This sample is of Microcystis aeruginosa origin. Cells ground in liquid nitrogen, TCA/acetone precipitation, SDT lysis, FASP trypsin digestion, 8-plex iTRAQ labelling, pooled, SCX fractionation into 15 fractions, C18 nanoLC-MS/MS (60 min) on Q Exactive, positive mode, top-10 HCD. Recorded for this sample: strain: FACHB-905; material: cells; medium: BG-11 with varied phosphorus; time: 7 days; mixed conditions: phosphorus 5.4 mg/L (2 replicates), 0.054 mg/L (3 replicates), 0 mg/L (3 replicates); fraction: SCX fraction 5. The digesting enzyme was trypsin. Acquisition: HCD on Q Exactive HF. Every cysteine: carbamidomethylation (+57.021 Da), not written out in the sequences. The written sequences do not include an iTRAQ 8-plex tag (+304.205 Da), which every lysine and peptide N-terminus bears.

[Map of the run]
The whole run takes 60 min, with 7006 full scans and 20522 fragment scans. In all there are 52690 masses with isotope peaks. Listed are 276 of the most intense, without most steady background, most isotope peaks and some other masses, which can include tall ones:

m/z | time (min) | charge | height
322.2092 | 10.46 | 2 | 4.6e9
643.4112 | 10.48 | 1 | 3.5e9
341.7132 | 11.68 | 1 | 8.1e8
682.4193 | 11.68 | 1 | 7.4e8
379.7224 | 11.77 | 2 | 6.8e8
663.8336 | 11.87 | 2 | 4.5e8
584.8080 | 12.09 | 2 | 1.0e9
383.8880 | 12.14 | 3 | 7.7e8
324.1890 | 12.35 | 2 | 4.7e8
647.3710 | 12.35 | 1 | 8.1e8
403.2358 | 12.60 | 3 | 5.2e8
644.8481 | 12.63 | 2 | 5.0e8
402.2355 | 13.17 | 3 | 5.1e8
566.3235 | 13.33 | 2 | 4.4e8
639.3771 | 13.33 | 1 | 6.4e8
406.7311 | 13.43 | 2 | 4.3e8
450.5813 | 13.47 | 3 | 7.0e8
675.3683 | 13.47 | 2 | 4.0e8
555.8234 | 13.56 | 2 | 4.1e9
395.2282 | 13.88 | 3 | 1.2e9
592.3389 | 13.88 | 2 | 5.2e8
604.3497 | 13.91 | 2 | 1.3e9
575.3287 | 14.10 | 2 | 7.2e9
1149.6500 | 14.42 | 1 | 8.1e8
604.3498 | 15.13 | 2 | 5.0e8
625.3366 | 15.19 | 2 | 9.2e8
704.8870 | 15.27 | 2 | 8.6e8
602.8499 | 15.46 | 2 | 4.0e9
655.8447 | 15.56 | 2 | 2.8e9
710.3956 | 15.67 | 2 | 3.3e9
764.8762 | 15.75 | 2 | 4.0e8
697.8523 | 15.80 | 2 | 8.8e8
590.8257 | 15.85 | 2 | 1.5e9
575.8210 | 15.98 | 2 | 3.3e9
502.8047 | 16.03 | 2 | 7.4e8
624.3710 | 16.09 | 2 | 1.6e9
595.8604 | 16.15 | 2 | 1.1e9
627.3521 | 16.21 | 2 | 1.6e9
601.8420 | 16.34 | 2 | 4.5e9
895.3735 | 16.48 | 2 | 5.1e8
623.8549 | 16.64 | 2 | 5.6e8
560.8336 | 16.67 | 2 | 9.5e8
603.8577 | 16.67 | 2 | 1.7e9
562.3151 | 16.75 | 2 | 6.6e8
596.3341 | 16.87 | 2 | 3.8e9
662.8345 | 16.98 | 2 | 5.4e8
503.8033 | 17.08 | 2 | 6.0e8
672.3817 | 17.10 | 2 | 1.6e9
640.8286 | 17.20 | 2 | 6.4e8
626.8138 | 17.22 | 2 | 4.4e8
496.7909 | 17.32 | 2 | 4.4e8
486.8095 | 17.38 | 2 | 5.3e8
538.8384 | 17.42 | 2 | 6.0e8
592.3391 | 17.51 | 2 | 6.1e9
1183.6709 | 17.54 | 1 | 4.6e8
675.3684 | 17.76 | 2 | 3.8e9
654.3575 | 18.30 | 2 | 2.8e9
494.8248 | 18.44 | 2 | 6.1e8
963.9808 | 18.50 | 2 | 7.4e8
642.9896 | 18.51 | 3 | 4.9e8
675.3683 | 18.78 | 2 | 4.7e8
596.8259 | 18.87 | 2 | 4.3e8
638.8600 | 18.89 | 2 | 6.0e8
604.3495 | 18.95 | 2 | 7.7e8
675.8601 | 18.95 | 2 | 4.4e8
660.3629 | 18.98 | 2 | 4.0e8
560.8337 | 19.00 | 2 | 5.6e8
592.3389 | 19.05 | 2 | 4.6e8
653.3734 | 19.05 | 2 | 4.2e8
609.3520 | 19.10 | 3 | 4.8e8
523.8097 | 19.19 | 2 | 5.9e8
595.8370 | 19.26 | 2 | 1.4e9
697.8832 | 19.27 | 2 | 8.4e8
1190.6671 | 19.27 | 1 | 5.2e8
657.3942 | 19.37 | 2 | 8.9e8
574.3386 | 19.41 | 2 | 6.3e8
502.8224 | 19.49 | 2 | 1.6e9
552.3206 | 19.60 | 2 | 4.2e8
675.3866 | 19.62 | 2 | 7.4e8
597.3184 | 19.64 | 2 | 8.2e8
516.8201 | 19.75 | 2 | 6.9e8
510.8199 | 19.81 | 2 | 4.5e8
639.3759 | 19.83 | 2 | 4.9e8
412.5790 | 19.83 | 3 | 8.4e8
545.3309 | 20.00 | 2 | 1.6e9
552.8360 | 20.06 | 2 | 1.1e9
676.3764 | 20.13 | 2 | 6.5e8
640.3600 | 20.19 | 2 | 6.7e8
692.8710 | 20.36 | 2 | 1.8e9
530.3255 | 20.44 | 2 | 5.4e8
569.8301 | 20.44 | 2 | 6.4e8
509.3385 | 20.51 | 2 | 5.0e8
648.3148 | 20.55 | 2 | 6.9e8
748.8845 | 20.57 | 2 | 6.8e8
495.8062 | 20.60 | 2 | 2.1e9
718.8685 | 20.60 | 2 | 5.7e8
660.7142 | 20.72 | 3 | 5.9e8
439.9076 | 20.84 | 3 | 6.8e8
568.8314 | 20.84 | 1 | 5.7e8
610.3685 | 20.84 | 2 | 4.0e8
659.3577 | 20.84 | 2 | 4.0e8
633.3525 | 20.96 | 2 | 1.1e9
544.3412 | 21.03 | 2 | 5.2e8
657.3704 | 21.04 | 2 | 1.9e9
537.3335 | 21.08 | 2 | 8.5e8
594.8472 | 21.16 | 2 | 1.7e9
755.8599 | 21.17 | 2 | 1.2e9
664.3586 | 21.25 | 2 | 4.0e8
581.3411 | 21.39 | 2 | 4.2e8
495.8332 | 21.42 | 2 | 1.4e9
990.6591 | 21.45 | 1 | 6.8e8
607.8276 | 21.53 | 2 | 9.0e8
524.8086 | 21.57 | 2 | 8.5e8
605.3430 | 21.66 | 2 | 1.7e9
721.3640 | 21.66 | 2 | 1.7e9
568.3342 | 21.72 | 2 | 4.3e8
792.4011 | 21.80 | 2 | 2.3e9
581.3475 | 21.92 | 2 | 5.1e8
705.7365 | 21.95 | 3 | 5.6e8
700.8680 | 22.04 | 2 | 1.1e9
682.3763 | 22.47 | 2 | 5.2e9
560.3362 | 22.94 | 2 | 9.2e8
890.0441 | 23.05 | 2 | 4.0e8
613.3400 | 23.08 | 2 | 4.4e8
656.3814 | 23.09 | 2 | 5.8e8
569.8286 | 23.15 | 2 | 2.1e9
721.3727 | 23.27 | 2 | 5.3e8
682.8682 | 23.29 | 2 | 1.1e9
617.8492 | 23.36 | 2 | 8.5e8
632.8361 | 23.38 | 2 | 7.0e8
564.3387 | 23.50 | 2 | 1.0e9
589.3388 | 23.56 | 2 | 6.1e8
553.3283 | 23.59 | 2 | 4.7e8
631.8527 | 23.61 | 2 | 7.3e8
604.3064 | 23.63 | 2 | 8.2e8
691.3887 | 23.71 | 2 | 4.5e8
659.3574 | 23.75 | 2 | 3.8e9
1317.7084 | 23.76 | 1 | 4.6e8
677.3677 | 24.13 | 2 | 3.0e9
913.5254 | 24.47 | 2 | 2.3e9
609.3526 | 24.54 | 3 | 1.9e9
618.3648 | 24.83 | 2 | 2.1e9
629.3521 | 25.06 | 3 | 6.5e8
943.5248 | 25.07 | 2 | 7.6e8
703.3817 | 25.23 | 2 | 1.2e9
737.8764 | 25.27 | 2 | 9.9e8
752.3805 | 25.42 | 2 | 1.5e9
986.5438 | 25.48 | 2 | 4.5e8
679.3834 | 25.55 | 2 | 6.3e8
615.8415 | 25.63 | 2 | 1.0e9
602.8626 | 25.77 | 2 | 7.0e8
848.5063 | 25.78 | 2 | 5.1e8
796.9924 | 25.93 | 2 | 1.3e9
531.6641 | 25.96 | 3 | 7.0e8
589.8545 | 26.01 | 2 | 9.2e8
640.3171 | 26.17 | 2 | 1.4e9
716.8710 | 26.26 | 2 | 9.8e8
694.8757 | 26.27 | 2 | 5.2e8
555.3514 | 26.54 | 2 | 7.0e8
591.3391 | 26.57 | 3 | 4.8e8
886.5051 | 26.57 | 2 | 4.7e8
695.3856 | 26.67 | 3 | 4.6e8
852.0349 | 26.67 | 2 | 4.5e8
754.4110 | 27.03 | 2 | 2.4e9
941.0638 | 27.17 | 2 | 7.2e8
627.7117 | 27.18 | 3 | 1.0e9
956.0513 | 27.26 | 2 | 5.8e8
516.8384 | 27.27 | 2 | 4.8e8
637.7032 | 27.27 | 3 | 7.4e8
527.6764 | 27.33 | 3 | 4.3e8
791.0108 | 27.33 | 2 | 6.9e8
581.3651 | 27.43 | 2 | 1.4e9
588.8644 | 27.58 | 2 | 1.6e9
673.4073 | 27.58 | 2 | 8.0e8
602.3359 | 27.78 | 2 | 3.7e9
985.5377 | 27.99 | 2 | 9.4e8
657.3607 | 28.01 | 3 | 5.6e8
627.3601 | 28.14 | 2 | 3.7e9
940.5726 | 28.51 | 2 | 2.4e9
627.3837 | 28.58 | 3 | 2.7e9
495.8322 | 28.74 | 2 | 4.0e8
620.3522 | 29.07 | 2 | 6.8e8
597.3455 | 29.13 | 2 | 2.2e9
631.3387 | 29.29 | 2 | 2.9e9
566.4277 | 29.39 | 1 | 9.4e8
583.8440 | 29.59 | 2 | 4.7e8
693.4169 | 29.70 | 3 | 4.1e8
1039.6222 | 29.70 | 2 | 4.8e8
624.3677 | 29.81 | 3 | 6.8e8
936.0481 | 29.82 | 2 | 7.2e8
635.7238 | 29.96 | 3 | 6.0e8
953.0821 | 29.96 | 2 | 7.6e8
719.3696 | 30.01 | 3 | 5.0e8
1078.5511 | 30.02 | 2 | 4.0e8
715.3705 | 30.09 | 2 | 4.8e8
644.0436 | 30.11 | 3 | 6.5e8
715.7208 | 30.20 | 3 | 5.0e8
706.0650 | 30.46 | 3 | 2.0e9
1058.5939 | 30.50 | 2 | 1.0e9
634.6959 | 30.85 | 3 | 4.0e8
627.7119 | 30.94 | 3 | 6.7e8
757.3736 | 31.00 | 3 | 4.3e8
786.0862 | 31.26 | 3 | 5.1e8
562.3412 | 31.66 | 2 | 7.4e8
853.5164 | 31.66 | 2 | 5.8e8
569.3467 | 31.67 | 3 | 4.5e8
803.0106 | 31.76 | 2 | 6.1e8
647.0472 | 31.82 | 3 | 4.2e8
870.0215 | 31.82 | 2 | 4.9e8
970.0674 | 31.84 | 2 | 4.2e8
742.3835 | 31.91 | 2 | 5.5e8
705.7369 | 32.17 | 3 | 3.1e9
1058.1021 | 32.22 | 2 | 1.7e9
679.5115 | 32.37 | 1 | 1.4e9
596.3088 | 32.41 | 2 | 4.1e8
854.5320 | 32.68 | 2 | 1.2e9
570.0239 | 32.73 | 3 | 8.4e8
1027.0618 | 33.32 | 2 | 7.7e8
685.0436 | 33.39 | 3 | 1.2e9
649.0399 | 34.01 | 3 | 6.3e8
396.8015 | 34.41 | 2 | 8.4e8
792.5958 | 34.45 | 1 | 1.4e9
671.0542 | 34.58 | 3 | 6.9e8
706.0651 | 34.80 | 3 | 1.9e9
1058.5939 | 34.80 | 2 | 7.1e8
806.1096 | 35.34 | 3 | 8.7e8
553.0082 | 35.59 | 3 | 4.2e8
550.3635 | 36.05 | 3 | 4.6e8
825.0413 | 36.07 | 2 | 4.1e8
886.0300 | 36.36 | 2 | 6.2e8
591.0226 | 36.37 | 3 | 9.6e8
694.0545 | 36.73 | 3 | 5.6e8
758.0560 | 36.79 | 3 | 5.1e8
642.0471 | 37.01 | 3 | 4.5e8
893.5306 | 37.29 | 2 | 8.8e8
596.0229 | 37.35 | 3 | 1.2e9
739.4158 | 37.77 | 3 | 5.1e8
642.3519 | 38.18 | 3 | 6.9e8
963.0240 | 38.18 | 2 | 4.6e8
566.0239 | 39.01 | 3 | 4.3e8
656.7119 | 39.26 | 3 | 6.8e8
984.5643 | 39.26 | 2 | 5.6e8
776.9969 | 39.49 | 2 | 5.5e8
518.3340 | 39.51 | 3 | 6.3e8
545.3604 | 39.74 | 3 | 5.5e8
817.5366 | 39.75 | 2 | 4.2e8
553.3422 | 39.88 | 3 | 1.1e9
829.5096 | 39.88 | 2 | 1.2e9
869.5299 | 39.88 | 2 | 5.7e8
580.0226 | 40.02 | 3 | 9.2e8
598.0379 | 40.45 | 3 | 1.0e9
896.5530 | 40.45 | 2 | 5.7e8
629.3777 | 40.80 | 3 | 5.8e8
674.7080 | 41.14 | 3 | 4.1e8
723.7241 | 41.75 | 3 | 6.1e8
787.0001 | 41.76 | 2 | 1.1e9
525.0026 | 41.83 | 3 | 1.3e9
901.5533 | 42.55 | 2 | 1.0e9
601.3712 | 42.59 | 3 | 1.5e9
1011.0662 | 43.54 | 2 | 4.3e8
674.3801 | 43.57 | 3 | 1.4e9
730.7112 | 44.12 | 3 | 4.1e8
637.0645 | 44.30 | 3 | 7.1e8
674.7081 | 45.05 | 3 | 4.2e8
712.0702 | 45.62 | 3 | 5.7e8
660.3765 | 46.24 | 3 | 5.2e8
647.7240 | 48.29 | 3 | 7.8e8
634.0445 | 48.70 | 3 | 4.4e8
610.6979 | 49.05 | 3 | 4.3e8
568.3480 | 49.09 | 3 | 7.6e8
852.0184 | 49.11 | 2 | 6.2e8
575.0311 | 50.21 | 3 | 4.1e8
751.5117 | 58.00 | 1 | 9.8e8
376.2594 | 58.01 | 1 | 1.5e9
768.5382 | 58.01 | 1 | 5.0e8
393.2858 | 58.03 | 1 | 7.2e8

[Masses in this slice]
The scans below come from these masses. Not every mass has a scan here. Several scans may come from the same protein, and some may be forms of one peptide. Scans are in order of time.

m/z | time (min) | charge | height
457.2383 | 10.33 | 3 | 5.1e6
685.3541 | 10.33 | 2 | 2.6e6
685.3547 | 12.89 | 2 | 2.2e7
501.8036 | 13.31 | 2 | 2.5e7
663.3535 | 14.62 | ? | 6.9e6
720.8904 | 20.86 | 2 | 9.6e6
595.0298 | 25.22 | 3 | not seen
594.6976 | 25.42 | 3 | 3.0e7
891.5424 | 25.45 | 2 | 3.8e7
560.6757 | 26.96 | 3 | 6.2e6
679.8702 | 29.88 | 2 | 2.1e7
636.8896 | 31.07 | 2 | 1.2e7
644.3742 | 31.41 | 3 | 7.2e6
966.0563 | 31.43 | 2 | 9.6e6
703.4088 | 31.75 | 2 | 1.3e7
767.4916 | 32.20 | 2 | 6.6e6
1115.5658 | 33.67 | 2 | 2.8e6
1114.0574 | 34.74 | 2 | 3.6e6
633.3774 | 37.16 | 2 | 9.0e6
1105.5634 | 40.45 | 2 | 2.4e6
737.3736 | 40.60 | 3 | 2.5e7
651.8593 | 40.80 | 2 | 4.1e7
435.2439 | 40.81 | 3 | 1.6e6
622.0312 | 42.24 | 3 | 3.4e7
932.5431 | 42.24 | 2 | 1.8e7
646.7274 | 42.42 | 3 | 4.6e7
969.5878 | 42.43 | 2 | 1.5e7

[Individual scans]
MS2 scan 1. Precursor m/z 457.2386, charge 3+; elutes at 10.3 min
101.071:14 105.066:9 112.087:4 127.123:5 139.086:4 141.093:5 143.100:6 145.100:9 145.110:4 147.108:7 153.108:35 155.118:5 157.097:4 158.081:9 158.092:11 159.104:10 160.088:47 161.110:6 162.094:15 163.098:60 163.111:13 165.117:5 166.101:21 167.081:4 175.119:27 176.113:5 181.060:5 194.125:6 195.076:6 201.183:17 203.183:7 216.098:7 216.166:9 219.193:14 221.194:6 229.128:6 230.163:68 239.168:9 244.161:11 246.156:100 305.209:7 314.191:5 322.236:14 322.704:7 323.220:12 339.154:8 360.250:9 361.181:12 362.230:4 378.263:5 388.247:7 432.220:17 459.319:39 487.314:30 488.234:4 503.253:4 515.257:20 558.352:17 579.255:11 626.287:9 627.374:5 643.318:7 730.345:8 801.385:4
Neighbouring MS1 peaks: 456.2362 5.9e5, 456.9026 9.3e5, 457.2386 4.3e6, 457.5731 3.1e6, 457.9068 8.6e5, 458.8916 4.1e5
Plausible peptides:
1. TVASQM(ox)ADAR [0.99]
Source protein: DNA topoisomerase 1 (topA, B0JHS3)
Interpreted peaks: 246.156 is y(2)+; 487.314 is b(2)-H2O+; 175.119 is y(1)+; 515.257 is y(5)-CH4SO+; 558.352 is b(3)-H2O+; 432.220 is y(4)+; 101.071 is imm(Q); 361.181 is y(3)+; 158.092 is y(1)-NH3+; 579.255 is y(5)+; 730.345 is y(7)-CH4SO+; 643.318 is y(6)-CH4SO+; 229.128 is y(2)-NH3+; 378.263 is a(1)+; 801.385 is y(8)-CH4SO+; 112.087 is imm(R-NH3)

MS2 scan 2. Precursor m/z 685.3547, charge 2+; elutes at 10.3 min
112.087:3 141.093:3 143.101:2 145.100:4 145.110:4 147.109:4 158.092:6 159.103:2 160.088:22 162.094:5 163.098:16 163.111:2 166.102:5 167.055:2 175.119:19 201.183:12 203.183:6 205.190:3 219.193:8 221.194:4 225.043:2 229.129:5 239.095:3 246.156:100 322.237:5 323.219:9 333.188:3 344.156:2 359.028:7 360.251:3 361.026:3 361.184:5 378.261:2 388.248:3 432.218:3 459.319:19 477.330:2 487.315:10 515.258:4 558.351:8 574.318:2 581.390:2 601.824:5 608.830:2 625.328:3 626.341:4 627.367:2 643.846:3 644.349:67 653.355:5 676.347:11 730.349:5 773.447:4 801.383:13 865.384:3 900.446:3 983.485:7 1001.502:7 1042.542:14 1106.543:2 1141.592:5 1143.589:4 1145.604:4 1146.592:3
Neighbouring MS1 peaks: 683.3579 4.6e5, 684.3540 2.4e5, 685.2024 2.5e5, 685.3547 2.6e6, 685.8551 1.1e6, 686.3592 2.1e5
The same neutral mass as scan 1, at another charge and at about the same time. The peaks in common include that scan's y(1)+, y(2)+, y(3)+ and y(4)+.
Plausible peptides:
1. TVASQM(ox)ADAR [0.99]
Source protein: DNA topoisomerase 1 (topA, B0JHS3)
Interpreted peaks: 246.156 is y(2)+; 175.119 is y(1)+; 801.383 is y(8)-CH4SO+; 676.347 is precursor-H2O++; 487.315 is b(2)-H2O+; 558.351 is b(3)-H2O+; 158.092 is y(1)-NH3+; 730.349 is y(7)-CH4SO+; 361.184 is y(3)+; 229.129 is y(2)-NH3+; 653.355 is precursor-CH4SO++; 515.258 is y(5)-CH4SO+; 773.447 is b(5)-H2O+; 900.446 is y(9)-CH4SO+; 432.218 is y(4)+; 865.384 is y(8)+; 112.087 is imm(R-NH3); 378.261 is a(1)+; 1106.543 is b(8)-H2O+; 477.330 is a(2)+; 344.156 is y(3)-NH3+

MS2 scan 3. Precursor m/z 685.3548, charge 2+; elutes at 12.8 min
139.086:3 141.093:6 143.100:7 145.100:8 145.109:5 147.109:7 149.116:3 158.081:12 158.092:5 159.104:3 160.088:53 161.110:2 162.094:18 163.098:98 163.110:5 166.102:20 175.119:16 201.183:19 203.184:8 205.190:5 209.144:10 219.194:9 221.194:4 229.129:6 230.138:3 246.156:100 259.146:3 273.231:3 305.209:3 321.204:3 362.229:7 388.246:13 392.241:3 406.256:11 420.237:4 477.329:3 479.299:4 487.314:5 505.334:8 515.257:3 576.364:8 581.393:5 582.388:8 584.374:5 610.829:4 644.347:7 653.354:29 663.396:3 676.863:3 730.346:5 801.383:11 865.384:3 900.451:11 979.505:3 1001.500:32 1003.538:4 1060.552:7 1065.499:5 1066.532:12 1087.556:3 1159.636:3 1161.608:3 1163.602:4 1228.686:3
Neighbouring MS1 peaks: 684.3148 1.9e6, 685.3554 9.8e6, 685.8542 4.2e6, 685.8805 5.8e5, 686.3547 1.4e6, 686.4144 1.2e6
Same precursor as scan 2, but 3 min later. Recurring here: scan 2's y(1)+, y(2)+ and y(8)+.
Plausible peptides:
1. TVASQM(ox)ADAR [0.99]
Source protein: DNA topoisomerase 1 (topA, B0JHS3)
Interpreted peaks: 246.156 is y(2)+; 653.354 is precursor-CH4SO++; 175.119 is y(1)+; 406.256 is b(1)+; 801.383 is y(8)-CH4SO+; 900.451 is y(9)-CH4SO+; 576.364 is b(3)+; 505.334 is b(2)+; 1060.552 is b(8)-CH4SO+; 229.129 is y(2)-NH3+; 487.314 is b(2)-H2O+; 158.092 is y(1)-NH3+; 730.346 is y(7)-CH4SO+; 663.396 is b(4)+; 865.384 is y(8)+; 477.329 is a(2)+; 515.257 is y(5)-CH4SO+

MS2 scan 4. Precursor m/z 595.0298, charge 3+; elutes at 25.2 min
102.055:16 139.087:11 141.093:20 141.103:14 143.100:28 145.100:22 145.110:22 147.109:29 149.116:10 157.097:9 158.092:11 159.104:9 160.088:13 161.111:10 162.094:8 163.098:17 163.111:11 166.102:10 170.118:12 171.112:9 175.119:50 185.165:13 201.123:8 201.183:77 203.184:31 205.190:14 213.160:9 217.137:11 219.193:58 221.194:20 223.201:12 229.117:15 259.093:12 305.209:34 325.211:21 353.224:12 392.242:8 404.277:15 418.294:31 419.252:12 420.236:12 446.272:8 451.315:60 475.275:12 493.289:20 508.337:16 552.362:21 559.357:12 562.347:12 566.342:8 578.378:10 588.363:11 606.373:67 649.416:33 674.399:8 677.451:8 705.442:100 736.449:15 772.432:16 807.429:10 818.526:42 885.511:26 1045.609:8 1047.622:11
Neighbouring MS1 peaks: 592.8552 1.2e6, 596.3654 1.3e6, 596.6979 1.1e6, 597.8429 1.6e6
Plausible peptides:
1. STLVIVESPTK via the M+1 peak [0.99]
Source protein: DNA topoisomerase 1 (topA, B0JHS3)
Interpreted peaks: 705.442 is b(4)+; 606.373 is b(3)+; 451.315 is y(1)+; 818.526 is b(5)+; 305.209 is intact tag; 649.416 is y(3)+; 552.362 is y(2)+; 325.211 is y(3)++; 493.289 is b(2)+; 102.055 is imm(E); 736.449 is y(4)+; 475.275 is b(2)-H2O+; 588.363 is b(3)-H2O+; 578.378 is a(3)+; 677.451 is a(4)+; 392.242 is b(1)+

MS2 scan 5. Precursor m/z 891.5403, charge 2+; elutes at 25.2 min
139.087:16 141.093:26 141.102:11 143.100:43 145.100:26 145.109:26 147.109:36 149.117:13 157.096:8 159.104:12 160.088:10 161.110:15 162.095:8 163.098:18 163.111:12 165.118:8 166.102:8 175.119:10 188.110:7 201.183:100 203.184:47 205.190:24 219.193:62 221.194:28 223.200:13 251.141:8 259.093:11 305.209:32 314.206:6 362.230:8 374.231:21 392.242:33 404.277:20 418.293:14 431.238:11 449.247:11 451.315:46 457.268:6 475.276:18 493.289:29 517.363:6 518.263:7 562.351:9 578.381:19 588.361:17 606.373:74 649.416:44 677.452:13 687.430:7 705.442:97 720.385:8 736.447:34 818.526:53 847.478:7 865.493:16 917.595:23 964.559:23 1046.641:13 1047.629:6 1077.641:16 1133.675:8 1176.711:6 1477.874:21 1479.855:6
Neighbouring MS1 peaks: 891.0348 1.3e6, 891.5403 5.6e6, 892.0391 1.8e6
Plausible peptides:
1. STLVIVESPTK [0.99]
Source protein: DNA topoisomerase 1 (topA, B0JHS3)
Interpreted peaks: 705.442 is b(4)+; 606.373 is b(3)+; 818.526 is b(5)+; 451.315 is y(1)+; 649.416 is y(3)+; 736.447 is y(4)+; 392.242 is b(1)+; 305.209 is intact tag; 493.289 is b(2)+; 964.559 is y(6)+; 917.595 is b(6)+; 578.381 is a(3)+; 475.276 is b(2)-H2O+; 588.361 is b(3)-H2O+; 1077.641 is y(7)+; 865.493 is y(5)+; 1046.641 is b(7)+; 677.452 is a(4)+; 1133.675 is b(8)+; 847.478 is y(5)-H2O+; 687.430 is b(4)-H2O+; 314.206 is internal TLV; 1176.711 is y(8)+

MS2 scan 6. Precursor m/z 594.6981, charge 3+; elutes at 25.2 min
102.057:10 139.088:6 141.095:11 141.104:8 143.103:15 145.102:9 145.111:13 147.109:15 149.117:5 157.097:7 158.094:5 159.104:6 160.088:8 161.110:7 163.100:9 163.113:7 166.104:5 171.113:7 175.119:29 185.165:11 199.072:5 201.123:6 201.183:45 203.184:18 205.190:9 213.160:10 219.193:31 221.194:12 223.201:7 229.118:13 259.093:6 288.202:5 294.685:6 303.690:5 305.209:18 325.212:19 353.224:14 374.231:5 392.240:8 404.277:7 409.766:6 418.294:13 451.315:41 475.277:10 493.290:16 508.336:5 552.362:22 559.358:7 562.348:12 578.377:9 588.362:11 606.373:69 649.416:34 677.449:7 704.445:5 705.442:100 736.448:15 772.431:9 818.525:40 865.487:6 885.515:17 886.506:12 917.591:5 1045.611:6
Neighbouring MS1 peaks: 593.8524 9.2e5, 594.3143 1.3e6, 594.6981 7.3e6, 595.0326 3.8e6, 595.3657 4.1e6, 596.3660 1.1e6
Same neutral mass as scan 5, in a different charge state and at about the same time. Shared peaks include that scan's b(3)+, b(4)+, b(5)+, b(6)+, y(1)+, y(3)+, y(4)+ and y(5)+.
Plausible peptides:
1. STLVIVESPTK [0.99]
Source protein: DNA topoisomerase 1 (topA, B0JHS3)
Interpreted peaks: 705.442 is b(4)+; 606.373 is b(3)+; 451.315 is y(1)+; 818.525 is b(5)+; 649.416 is y(3)+; 552.362 is y(2)+; 325.212 is y(3)++; 305.209 is intact tag; 493.290 is b(2)+; 736.448 is y(4)+; 229.118 is internal VE; 185.165 is internal LV-CO; 588.362 is b(3)-H2O+; 475.277 is b(2)-H2O+; 213.160 is internal LV; 578.377 is a(3)+; 392.240 is b(1)+; 677.449 is a(4)+; 865.487 is y(5)+; 201.123 is internal VE-CO; 917.591 is b(6)+

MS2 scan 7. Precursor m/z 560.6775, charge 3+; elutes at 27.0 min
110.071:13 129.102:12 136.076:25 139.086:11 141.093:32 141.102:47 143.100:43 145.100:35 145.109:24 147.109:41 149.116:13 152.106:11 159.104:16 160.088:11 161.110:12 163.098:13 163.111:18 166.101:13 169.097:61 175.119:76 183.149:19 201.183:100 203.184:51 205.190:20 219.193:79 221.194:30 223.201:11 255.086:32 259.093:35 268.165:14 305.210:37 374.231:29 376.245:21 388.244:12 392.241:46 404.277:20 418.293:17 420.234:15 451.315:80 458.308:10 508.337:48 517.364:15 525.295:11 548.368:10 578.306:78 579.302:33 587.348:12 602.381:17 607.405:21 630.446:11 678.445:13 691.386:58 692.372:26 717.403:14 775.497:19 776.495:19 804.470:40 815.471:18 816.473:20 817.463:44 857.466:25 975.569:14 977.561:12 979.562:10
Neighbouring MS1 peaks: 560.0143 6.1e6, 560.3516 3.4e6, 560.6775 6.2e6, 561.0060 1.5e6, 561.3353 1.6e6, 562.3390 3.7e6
Plausible peptides:
1. SADILVPAVGK via the M+2 peak [0.90]
Source protein: Bifunctional protein FolD (folD, B0JUP8)
Interpreted peaks: 451.315 is y(1)+; 578.306 is b(3)+; 691.386 is b(4)+; 508.337 is y(2)+; 392.241 is b(1)+; 804.470 is b(5)+; 305.210 is intact tag; 607.405 is y(3)+; 776.495 is y(5)+ isotope; 775.497 is y(5)+; 268.165 is internal VPA; 678.445 is y(4)+

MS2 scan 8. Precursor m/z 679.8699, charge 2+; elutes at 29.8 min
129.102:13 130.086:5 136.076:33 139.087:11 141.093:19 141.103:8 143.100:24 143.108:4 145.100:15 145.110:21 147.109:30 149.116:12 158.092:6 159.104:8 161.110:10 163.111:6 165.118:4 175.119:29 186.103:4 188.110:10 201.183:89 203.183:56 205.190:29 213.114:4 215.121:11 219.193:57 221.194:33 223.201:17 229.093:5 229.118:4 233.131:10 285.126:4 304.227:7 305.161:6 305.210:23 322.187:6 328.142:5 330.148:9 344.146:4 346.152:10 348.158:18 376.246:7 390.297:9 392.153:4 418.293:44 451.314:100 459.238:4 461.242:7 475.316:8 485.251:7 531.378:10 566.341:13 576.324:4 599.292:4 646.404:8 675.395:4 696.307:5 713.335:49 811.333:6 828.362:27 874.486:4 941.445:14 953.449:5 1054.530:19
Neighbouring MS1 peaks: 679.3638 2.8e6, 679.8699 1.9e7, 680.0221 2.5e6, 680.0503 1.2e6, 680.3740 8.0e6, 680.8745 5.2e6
Plausible peptides:
1. LIN(deam)NNYFR [0.99]
Source protein: NAD(P)H-quinone oxidoreductase subunit H (ndhH, B0JY10)
Interpreted peaks: 713.335 is y(5)+; 418.293 is b(1)+; 136.076 is imm(Y); 175.119 is y(1)+; 828.362 is y(6)+; 305.210 is intact tag; 941.445 is y(7)+; 531.378 is b(2)+; 390.297 is a(1)+; 646.404 is b(3)+; 485.251 is y(3)+; 305.161 is y(2)-NH3+; 158.092 is y(1)-NH3+; 811.333 is y(6)-NH3+; 322.187 is y(2)+; 696.307 is y(5)-NH3+; 599.292 is y(4)+; 874.486 is b(5)+; 392.153 is internal NNY

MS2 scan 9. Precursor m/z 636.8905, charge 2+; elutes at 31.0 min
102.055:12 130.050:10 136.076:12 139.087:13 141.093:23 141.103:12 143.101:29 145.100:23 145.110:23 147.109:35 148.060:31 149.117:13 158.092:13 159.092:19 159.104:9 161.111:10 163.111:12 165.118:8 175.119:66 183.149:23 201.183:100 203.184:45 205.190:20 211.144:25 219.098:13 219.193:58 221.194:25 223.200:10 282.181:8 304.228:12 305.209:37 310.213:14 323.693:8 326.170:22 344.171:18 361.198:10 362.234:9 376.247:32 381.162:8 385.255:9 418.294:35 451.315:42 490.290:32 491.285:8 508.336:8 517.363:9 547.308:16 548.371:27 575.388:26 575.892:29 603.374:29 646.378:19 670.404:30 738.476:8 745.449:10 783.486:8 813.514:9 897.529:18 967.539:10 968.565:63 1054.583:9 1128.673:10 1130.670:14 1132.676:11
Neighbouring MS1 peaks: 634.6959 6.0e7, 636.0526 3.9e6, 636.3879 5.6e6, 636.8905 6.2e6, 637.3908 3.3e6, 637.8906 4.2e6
Plausible peptides:
1. ANLPIVWR [0.99]
Source protein: Aldehyde decarbonylase (MAE_53090, B0JY93)
Interpreted peaks: 175.119 is y(1)+; 490.290 is b(2)+; 376.247 is b(1)+; 670.404 is y(5)+; 603.374 is b(3)+; 575.388 is a(3)+; 159.092 is imm(W); 344.171 is y(2)-NH3+; 897.529 is y(7)+; 310.213 is internal PIV; 158.092 is y(1)-NH3+; 361.198 is y(2)+; 813.514 is b(5)+; 783.486 is y(6)+

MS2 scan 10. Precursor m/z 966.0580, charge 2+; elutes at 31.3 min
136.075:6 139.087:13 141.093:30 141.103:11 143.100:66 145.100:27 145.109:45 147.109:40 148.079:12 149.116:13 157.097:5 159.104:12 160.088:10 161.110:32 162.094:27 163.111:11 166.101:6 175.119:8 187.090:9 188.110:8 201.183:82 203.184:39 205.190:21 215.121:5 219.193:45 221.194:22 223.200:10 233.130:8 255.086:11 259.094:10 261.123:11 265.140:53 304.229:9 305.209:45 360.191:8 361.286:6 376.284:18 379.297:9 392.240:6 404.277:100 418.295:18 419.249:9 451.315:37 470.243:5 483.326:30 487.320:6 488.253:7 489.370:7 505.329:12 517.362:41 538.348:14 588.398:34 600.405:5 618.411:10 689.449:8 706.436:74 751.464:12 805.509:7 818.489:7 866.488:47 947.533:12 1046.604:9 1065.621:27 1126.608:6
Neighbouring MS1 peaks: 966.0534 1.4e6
Plausible peptides:
1. VLAYDPYVPASK [0.99]
Source protein: McyI protein (mcyI, B0JPW3)
Interpreted peaks: 404.277 is b(1)+; 706.436 is y(4)+; 866.488 is b(5)+; 305.209 is intact tag; 517.362 is b(2)+; 451.315 is y(1)+; 588.398 is b(3)+; 1065.621 is y(7)+; 376.284 is a(1)+; 538.348 is y(2)+; 751.464 is b(4)+; 360.191 is internal PYV; 489.370 is a(2)+; 805.509 is y(5)+; 136.075 is imm(Y); 1126.608 is b(7)+

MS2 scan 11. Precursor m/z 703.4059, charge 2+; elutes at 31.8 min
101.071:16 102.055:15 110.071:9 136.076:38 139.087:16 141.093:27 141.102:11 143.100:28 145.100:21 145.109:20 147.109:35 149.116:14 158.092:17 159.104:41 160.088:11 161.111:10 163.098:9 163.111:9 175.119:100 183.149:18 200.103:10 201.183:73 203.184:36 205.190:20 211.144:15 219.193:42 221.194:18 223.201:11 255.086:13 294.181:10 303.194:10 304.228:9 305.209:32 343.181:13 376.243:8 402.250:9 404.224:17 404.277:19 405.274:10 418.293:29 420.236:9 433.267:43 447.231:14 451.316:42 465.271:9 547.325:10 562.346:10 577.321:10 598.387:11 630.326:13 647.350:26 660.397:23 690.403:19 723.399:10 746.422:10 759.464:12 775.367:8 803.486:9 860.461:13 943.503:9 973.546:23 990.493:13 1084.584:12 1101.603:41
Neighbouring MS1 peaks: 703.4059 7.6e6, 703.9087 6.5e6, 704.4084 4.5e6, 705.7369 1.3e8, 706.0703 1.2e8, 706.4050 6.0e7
Plausible peptides:
1. QLNVPLFDR [0.99]
Source protein: Transcriptional regulator (MAE_19370, B0JXD2)
Interpreted peaks: 175.119 is y(1)+; 433.267 is b(1)+; 647.350 is y(5)+; 973.546 is y(8)+; 660.397 is b(3)+; 158.092 is y(1)-NH3+; 101.071 is imm(Q); 630.326 is y(5)-NH3+; 860.461 is y(7)+; 759.464 is b(4)+; 405.274 is a(1)+; 746.422 is y(6)+

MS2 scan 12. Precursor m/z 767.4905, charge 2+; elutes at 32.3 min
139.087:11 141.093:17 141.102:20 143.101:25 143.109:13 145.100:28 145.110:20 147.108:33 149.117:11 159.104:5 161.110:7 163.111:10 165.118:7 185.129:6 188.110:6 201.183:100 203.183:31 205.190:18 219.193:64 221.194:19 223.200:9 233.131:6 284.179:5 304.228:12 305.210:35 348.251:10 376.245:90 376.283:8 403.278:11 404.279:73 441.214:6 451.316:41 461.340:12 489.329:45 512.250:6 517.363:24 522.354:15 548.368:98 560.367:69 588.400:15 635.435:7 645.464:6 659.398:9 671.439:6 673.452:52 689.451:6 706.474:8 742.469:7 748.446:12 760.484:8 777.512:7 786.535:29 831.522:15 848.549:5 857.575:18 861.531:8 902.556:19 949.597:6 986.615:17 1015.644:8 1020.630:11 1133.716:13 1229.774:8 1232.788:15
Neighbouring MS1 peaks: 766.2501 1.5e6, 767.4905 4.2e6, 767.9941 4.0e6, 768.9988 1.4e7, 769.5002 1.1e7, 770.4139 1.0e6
Plausible peptides:
1. ALALLAEPK [0.99]
Source protein: DNA topoisomerase 1 (topA, B0JHS3)
Interpreted peaks: 548.368 is y(2)+; 376.245 is b(1)+; 560.367 is b(3)+; 673.452 is b(4)+; 489.329 is b(2)+; 451.316 is y(1)+; 305.210 is intact tag; 786.535 is b(5)+; 857.575 is b(6)+; 986.615 is b(7)+; 748.446 is y(4)+; 461.340 is a(2)+; 348.251 is a(1)+; 659.398 is y(3)-H2O+; 861.531 is y(5)+

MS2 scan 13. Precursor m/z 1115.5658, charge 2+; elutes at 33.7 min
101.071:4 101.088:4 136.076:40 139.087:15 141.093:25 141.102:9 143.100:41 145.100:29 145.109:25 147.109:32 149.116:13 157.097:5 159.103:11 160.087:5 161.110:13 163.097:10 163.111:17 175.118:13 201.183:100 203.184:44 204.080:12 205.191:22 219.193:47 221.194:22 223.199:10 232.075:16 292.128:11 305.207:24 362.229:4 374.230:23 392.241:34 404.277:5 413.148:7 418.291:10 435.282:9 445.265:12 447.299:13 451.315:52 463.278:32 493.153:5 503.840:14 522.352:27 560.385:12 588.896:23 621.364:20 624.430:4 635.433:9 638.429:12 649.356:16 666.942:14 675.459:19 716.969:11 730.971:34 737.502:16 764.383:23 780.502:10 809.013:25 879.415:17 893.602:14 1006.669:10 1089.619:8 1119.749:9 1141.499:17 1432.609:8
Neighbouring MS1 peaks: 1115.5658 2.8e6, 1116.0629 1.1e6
Plausible peptides:
1. SAWN(deam)DFDYQYIAK [0.99]
Source protein: NAD(P)H-quinone oxidoreductase subunit H (ndhH, B0JY10)
Interpreted peaks: 451.315 is y(1)+; 136.076 is imm(Y); 392.241 is b(1)+; 463.278 is b(2)+; 522.352 is y(2)+; 305.207 is intact tag; 764.383 is b(4)+; 621.364 is a(3)+; 879.415 is b(5)+; 1141.499 is b(7)+; 649.356 is b(3)+; 445.265 is b(2)-H2O+; 635.433 is y(3)+; 435.282 is a(2)+; 1089.619 is y(6)+; 1432.609 is b(9)+; 493.153 is internal N(deam)DFD; 101.071 is imm(Q)

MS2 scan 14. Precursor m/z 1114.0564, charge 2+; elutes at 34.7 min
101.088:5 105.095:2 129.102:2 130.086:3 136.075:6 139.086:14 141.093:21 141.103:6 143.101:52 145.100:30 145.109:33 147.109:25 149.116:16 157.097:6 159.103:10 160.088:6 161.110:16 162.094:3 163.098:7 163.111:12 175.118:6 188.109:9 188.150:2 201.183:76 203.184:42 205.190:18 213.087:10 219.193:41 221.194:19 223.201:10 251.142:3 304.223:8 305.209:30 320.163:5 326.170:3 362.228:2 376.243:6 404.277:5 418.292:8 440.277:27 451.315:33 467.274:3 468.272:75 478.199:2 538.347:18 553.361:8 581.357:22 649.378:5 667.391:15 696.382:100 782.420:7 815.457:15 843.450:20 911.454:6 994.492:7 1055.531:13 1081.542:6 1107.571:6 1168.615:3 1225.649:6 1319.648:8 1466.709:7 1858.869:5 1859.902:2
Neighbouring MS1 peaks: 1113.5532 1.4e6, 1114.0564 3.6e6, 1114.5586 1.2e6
Plausible peptides:
1. YLDFPDIM(ox)EDESK via the M+1 peak [0.99]
Source protein: Poly(3-hydroxyalkanoate) polymerase subunit PhaC (phaC, B0JWT8)
Interpreted peaks: 696.382 is b(3)+; 468.272 is b(1)+; 451.315 is y(1)+; 305.209 is intact tag; 440.277 is a(1)+; 581.357 is b(2)+; 843.450 is b(4)+; 538.347 is y(2)+; 667.391 is y(3)+; 815.457 is a(4)+; 1055.531 is b(6)+; 553.361 is a(2)+; 1319.648 is y(9)-CH4SO+; 994.492 is y(6)-CH4SO+; 782.420 is y(4)+; 1107.571 is y(7)-CH4SO+; 136.075 is imm(Y); 911.454 is y(5)+; 649.378 is y(3)-H2O+; 326.170 is internal PDI; 1168.615 is b(7)+

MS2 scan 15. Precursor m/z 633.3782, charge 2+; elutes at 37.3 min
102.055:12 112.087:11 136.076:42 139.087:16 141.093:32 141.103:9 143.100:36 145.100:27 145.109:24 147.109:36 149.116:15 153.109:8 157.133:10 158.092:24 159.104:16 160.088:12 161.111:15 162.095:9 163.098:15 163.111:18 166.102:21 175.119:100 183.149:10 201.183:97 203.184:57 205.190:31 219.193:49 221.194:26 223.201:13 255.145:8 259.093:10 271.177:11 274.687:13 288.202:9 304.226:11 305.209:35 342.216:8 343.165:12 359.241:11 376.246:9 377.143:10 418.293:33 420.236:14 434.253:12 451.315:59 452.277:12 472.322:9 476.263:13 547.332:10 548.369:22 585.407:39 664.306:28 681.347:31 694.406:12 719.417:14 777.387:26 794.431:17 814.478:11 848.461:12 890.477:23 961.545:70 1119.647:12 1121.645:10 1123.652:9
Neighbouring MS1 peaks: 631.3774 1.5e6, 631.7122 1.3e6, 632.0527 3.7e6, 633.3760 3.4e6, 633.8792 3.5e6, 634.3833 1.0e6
Plausible peptides:
1. FNDLIALR [0.99]
Source protein: DUF1350 domain-containing protein (MAE_42380, B0JSA2)
Interpreted peaks: 175.119 is y(1)+; 585.407 is y(5)+; 681.347 is b(3)+; 158.092 is y(1)-NH3+; 890.477 is b(5)-NH3+; 794.431 is b(4)+; 452.277 is b(1)+; 359.241 is y(3)+; 271.177 is y(2)-NH3+; 814.478 is y(7)+; 112.087 is imm(R-NH3); 472.322 is y(4)+; 288.202 is y(2)+; 342.216 is y(3)-NH3+

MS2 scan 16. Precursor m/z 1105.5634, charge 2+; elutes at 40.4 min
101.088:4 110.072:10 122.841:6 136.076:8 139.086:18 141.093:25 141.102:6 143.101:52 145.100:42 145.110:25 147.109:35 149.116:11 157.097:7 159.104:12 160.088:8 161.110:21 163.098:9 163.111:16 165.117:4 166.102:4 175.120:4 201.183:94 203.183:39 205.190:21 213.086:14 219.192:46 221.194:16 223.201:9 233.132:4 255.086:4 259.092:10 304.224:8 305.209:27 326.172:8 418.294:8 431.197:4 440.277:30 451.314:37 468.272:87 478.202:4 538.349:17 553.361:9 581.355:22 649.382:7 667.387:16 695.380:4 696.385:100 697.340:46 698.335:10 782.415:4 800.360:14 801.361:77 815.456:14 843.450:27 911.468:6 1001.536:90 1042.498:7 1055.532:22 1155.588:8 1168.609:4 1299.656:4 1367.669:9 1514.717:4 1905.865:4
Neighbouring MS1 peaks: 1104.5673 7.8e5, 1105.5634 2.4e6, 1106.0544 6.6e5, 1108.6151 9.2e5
Plausible peptides:
1. YLDFPDIMEDESK [0.99]
Source protein: Poly(3-hydroxyalkanoate) polymerase subunit PhaC (phaC, B0JWT8)
Interpreted peaks: 696.385 is b(3)+; 468.272 is b(1)+; 451.314 is y(1)+; 440.277 is a(1)+; 305.209 is intact tag; 843.450 is b(4)+; 581.355 is b(2)+; 1055.532 is b(6)+; 538.349 is y(2)+; 667.387 is y(3)+; 815.456 is a(4)+; 1367.669 is y(9)+; 553.361 is a(2)+; 326.172 is internal PDI; 1155.588 is y(7)+; 136.076 is imm(Y); 1042.498 is y(6)+; 649.382 is y(3)-H2O+; 911.468 is y(5)+; 782.415 is y(4)+; 1168.609 is b(7)+; 1514.717 is y(10)+; 1299.656 is b(8)+

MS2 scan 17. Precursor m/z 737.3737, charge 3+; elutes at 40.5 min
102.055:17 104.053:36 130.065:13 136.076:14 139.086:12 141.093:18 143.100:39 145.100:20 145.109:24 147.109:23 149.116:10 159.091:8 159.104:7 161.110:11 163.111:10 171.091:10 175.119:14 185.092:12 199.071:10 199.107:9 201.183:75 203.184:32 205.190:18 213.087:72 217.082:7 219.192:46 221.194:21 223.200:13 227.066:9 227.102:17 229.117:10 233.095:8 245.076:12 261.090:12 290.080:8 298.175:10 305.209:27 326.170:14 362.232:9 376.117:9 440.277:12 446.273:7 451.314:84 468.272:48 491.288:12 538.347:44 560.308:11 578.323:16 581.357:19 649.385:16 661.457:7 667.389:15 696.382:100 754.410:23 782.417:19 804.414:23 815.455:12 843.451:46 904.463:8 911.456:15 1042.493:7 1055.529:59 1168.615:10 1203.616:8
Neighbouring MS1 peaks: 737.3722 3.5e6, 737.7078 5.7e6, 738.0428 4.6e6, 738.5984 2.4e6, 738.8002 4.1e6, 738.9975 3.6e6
Same neutral mass as scan 16, at another charge and at about the same time. Shared peaks include scan 16's b(6)+, b(7)+, y(1)+, y(2)+, y(3)+, y(4)+, y(5)+ and y(6)+.
Plausible peptides:
1. YLDFPDIMEDESK [0.99]
Source protein: Poly(3-hydroxyalkanoate) polymerase subunit PhaC (phaC, B0JWT8)
Interpreted peaks: 696.382 is b(3)+; 451.314 is y(1)+; 1055.529 is b(6)+; 468.272 is b(1)+; 843.451 is b(4)+; 538.347 is y(2)+; 104.053 is imm(M); 305.209 is intact tag; 782.417 is y(4)+; 581.357 is b(2)+; 102.055 is imm(E); 911.456 is y(5)+; 667.389 is y(3)+; 326.170 is internal PDI; 136.076 is imm(Y); 440.277 is a(1)+; 815.455 is a(4)+; 1168.615 is b(7)+; 376.117 is internal MED; 1042.493 is y(6)+

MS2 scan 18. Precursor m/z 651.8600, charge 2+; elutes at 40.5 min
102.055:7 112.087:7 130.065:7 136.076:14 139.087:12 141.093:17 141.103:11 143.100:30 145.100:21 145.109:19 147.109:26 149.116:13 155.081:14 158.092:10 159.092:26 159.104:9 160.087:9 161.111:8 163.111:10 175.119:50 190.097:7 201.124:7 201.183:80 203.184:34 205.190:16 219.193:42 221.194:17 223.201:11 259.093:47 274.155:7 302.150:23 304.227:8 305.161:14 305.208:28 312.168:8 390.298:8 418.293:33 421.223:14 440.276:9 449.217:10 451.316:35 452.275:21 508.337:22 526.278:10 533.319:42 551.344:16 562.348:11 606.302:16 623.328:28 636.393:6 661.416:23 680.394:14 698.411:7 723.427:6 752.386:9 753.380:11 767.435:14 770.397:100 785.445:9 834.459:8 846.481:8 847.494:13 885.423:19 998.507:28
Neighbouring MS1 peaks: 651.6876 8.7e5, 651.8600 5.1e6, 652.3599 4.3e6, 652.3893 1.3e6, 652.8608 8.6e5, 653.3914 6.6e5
Plausible peptides:
1. IDFPGFFR [0.99]
Source protein: DNA topoisomerase 1 (topA, B0JHS3)
Interpreted peaks: 770.397 is y(6)+; 175.119 is y(1)+; 533.319 is b(2)+; 418.293 is b(1)+; 623.328 is y(5)+; 302.150 is internal FPG; 885.423 is y(7)+; 606.302 is y(5)-NH3+; 305.161 is y(2)-NH3+; 680.394 is b(3)+; 753.380 is y(6)-NH3+; 158.092 is y(1)-NH3+; 526.278 is y(4)+; 449.217 is internal FPGF; 312.168 is y(5)++; 834.459 is b(5)+; 390.298 is a(1)+; 112.087 is imm(R-NH3)

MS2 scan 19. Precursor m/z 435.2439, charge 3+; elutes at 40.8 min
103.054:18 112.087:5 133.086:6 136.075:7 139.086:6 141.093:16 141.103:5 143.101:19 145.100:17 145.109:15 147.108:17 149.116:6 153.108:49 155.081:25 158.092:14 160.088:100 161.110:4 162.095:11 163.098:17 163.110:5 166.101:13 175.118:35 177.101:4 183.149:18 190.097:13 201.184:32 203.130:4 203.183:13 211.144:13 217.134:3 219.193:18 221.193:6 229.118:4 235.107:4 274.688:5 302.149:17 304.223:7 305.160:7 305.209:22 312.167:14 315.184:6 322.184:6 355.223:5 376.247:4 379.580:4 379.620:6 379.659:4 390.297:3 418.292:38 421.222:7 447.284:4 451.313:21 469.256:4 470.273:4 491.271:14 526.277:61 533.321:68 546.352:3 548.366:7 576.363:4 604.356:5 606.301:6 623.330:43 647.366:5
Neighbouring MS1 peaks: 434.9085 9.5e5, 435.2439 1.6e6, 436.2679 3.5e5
Plausible peptides:
1. IDFPGFFR via the M+1 peak [0.99]
Source protein: DNA topoisomerase 1 (topA, B0JHS3)
Interpreted peaks: 533.321 is b(2)+; 526.277 is y(4)+; 623.330 is y(5)+; 418.292 is b(1)+; 175.118 is y(1)+; 305.209 is intact tag; 302.149 is internal FPG; 158.092 is y(1)-NH3+; 312.167 is y(5)++; 305.160 is y(2)-NH3+; 606.301 is y(5)-NH3+; 322.184 is y(2)+; 112.087 is imm(R-NH3); 469.256 is y(3)+; 390.297 is a(1)+

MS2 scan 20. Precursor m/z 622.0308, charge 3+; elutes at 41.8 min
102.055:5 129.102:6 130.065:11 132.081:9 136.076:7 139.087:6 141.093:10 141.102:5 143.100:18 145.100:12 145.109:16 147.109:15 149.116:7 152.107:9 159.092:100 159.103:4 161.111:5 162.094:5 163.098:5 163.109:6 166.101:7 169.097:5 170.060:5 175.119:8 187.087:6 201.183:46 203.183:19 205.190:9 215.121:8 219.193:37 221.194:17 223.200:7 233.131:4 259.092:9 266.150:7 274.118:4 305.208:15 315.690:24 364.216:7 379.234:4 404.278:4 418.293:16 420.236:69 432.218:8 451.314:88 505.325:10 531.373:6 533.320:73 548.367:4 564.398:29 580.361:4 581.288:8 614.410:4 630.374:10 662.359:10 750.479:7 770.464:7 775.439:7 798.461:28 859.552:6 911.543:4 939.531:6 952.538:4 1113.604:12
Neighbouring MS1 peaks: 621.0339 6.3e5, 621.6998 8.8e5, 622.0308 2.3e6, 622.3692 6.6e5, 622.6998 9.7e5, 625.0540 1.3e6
Plausible peptides:
1. DLPPAISDWLK via the M+1 peak [0.99]
Source protein: Poly(3-hydroxyalkanoate) polymerase subunit PhaC (phaC, B0JWT8)
Interpreted peaks: 159.092 is imm(W); 451.314 is y(1)+; 533.320 is b(2)+; 420.236 is b(1)+; 564.398 is y(2)+; 798.461 is b(5)+; 305.208 is intact tag; 1113.604 is b(8)+; 505.325 is a(2)+; 630.374 is b(3)+; 581.288 is internal PPAISD; 750.479 is y(3)+; 266.150 is internal PPA; 770.464 is a(5)+; 169.097 is internal PA; 141.102 is internal PA-CO; 379.234 is internal LPPA; 911.543 is b(6)+; 952.538 is y(5)+

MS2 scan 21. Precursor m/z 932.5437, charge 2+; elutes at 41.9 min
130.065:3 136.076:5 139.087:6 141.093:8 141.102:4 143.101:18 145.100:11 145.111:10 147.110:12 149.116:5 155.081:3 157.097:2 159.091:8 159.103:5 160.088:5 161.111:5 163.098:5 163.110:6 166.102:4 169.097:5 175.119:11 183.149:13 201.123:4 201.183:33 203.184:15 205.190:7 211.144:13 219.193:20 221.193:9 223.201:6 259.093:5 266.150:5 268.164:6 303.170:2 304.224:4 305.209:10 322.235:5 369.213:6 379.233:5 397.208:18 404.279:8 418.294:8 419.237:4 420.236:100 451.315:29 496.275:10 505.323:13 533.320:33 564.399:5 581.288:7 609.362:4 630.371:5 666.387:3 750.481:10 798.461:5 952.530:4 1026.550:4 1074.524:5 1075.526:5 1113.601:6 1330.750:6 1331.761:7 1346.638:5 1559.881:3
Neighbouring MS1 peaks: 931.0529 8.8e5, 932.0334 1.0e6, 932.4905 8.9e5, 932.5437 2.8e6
Plausible peptides:
1. DLPPAISDWLK via the M+1 peak [0.99]
Source protein: Poly(3-hydroxyalkanoate) polymerase subunit PhaC (phaC, B0JWT8)
Interpreted peaks: 420.236 is b(1)+; 533.320 is b(2)+; 451.315 is y(1)+; 505.323 is a(2)+; 750.481 is y(3)+; 305.209 is intact tag; 159.091 is imm(W); 1331.761 is y(9)+ isotope; 581.288 is internal PPAISD; 1113.601 is b(8)+; 1330.750 is y(9)+; 369.213 is internal PAIS; 564.399 is y(2)+; 266.150 is internal PPA; 630.371 is b(3)+; 379.233 is internal LPPA; 798.461 is b(5)+; 952.530 is y(5)+

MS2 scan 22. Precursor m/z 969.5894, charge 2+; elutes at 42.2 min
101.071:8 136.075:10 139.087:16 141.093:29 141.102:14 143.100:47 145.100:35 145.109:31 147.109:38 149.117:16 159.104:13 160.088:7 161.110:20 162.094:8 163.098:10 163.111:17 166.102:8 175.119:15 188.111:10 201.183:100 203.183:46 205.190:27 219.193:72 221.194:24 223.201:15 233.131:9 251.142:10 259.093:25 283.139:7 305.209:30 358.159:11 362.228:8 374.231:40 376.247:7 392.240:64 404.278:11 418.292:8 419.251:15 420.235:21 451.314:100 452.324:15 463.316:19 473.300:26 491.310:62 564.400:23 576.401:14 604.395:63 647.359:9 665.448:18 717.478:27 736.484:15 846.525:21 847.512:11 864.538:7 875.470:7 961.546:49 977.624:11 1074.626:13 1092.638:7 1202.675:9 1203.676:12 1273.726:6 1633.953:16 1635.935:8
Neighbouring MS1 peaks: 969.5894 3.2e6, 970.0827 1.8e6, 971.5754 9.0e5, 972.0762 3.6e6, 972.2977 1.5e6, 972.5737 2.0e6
Plausible peptides:
1. SVILEDLQATIK [0.99]
Source protein: DNA topoisomerase 1 (topA, B0JHS3)
Interpreted peaks: 451.314 is y(1)+; 392.240 is b(1)+; 604.395 is b(3)+; 491.310 is b(2)+; 961.546 is b(6)+; 305.209 is intact tag; 717.478 is b(4)+; 473.300 is b(2)-H2O+; 564.400 is y(2)+; 846.525 is b(5)+; 463.316 is a(2)+; 665.448 is y(3)+; 736.484 is y(4)+; 576.401 is a(3)+; 1074.626 is b(7)+; 1203.676 is y(8)-H2O+; 847.512 is y(5)-NH3+; 358.159 is internal LED; 977.624 is y(6)+; 1202.675 is b(8)+; 101.071 is imm(Q); 864.538 is y(5)+; 1092.638 is y(7)+; 1273.726 is b(9)+

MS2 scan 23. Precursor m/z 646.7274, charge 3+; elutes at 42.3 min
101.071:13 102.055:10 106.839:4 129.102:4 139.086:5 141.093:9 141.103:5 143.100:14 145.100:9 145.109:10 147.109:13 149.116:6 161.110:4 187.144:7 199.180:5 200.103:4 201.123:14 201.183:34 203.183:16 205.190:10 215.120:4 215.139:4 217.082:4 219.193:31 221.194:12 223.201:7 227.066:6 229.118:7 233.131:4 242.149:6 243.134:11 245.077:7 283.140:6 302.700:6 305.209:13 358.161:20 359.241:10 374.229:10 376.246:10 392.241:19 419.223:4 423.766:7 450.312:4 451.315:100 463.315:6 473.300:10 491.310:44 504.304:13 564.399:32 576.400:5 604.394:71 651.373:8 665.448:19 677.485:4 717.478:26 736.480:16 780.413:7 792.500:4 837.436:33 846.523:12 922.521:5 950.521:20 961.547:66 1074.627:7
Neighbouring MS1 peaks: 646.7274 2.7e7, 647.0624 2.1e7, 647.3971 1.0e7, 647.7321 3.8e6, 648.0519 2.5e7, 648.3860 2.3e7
Same neutral mass as scan 22, in a different charge state and at about the same time. Recurring here: scan 22's b(4)+, b(5)+, b(6)+, b(7)+, y(1)+, y(2)+, y(3)+ and y(4)+.
Plausible peptides:
1. SVILEDLQATIK [0.99]
Source protein: DNA topoisomerase 1 (topA, B0JHS3)
Interpreted peaks: 451.315 is y(1)+; 604.394 is b(3)+; 961.547 is b(6)+; 491.310 is b(2)+; 564.399 is y(2)+; 717.478 is b(4)+; 358.161 is internal LED; 665.448 is y(3)+; 392.241 is b(1)+; 736.480 is y(4)+; 201.123 is internal DL-CO; 101.071 is imm(Q); 305.209 is intact tag; 846.523 is b(5)+; 243.134 is internal LE; 102.055 is imm(E); 473.300 is b(2)-H2O+; 187.144 is internal TI-CO; 229.118 is internal DL; 245.077 is internal ED; 1074.627 is b(7)+; 423.766 is y(5)-H2O++; 242.149 is internal LQ; 463.315 is a(2)+; 227.066 is internal ED-H2O; 576.400 is a(3)+; 215.139 is internal TI; 217.082 is internal ED-CO; 200.103 is internal QA

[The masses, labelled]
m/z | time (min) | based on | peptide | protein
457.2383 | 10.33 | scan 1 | TVASQM(ox)ADAR | topA
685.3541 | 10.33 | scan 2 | TVASQM(ox)ADAR | topA
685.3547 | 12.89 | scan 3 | TVASQM(ox)ADAR | topA
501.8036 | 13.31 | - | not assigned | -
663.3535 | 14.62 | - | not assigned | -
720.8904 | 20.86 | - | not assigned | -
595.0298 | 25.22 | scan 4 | STLVIVESPTK via the M+1 peak | topA
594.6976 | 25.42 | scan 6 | STLVIVESPTK | topA
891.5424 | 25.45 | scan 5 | STLVIVESPTK | topA
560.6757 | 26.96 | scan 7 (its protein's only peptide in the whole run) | SADILVPAVGK via the M+2 peak | folD (rests on one peptide)
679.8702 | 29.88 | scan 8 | LIN(deam)NNYFR | ndhH
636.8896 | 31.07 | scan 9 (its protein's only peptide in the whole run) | ANLPIVWR | Aldehyde decarbonylase (B0JY93) (rests on one peptide)
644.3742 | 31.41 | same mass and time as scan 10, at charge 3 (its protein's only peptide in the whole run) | VLAYDPYVPASK | mcyI (rests on one peptide)
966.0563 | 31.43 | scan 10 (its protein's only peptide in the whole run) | VLAYDPYVPASK | mcyI (rests on one peptide)
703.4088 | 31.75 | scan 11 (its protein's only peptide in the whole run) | QLNVPLFDR | Transcriptional regulator (B0JXD2) (rests on one peptide)
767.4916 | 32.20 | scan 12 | ALALLAEPK | topA
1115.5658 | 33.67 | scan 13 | SAWN(deam)DFDYQYIAK | ndhH
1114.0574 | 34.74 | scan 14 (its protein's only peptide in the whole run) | YLDFPDIM(ox)EDESK via the M+1 peak | phaC (rests on one peptide)
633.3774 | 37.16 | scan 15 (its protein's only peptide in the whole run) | FNDLIALR | DUF1350 domain-containing protein (B0JSA2) (rests on one peptide)
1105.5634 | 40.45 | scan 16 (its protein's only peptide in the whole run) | YLDFPDIMEDESK | phaC (rests on one peptide)
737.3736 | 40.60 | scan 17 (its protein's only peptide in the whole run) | YLDFPDIMEDESK | phaC (rests on one peptide)
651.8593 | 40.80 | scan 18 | IDFPGFFR | topA
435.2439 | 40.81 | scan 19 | IDFPGFFR via the M+1 peak | topA
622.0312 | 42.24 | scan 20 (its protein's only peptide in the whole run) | DLPPAISDWLK via the M+1 peak | phaC (rests on one peptide)
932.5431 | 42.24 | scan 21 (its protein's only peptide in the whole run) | DLPPAISDWLK via the M+1 peak | phaC (rests on one peptide)
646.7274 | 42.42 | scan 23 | SVILEDLQATIK | topA
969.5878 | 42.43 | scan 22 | SVILEDLQATIK | topA

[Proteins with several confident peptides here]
- Scans 1, 2, 3, 4, 5, 6, 12, 18, 19, 22 and 23: 5 peptides of DNA topoisomerase 1 (topA, B0JHS3). These scans cover residues 2-12, 400-409, 431-438, 600-611 and 770-778 of its 878 residues.
- Scans 8 and 13: 2 peptides of NAD(P)H-quinone oxidoreductase subunit H (ndhH, B0JY10). These scans cover residues 153-160 and 302-314 of its 394 residues.
- Scans 14, 16, 17, 20 and 21: 2 peptides of Poly(3-hydroxyalkanoate) polymerase subunit PhaC (phaC, B0JWT8). These scans cover residues 234-246 and 351-361 of its 364 residues.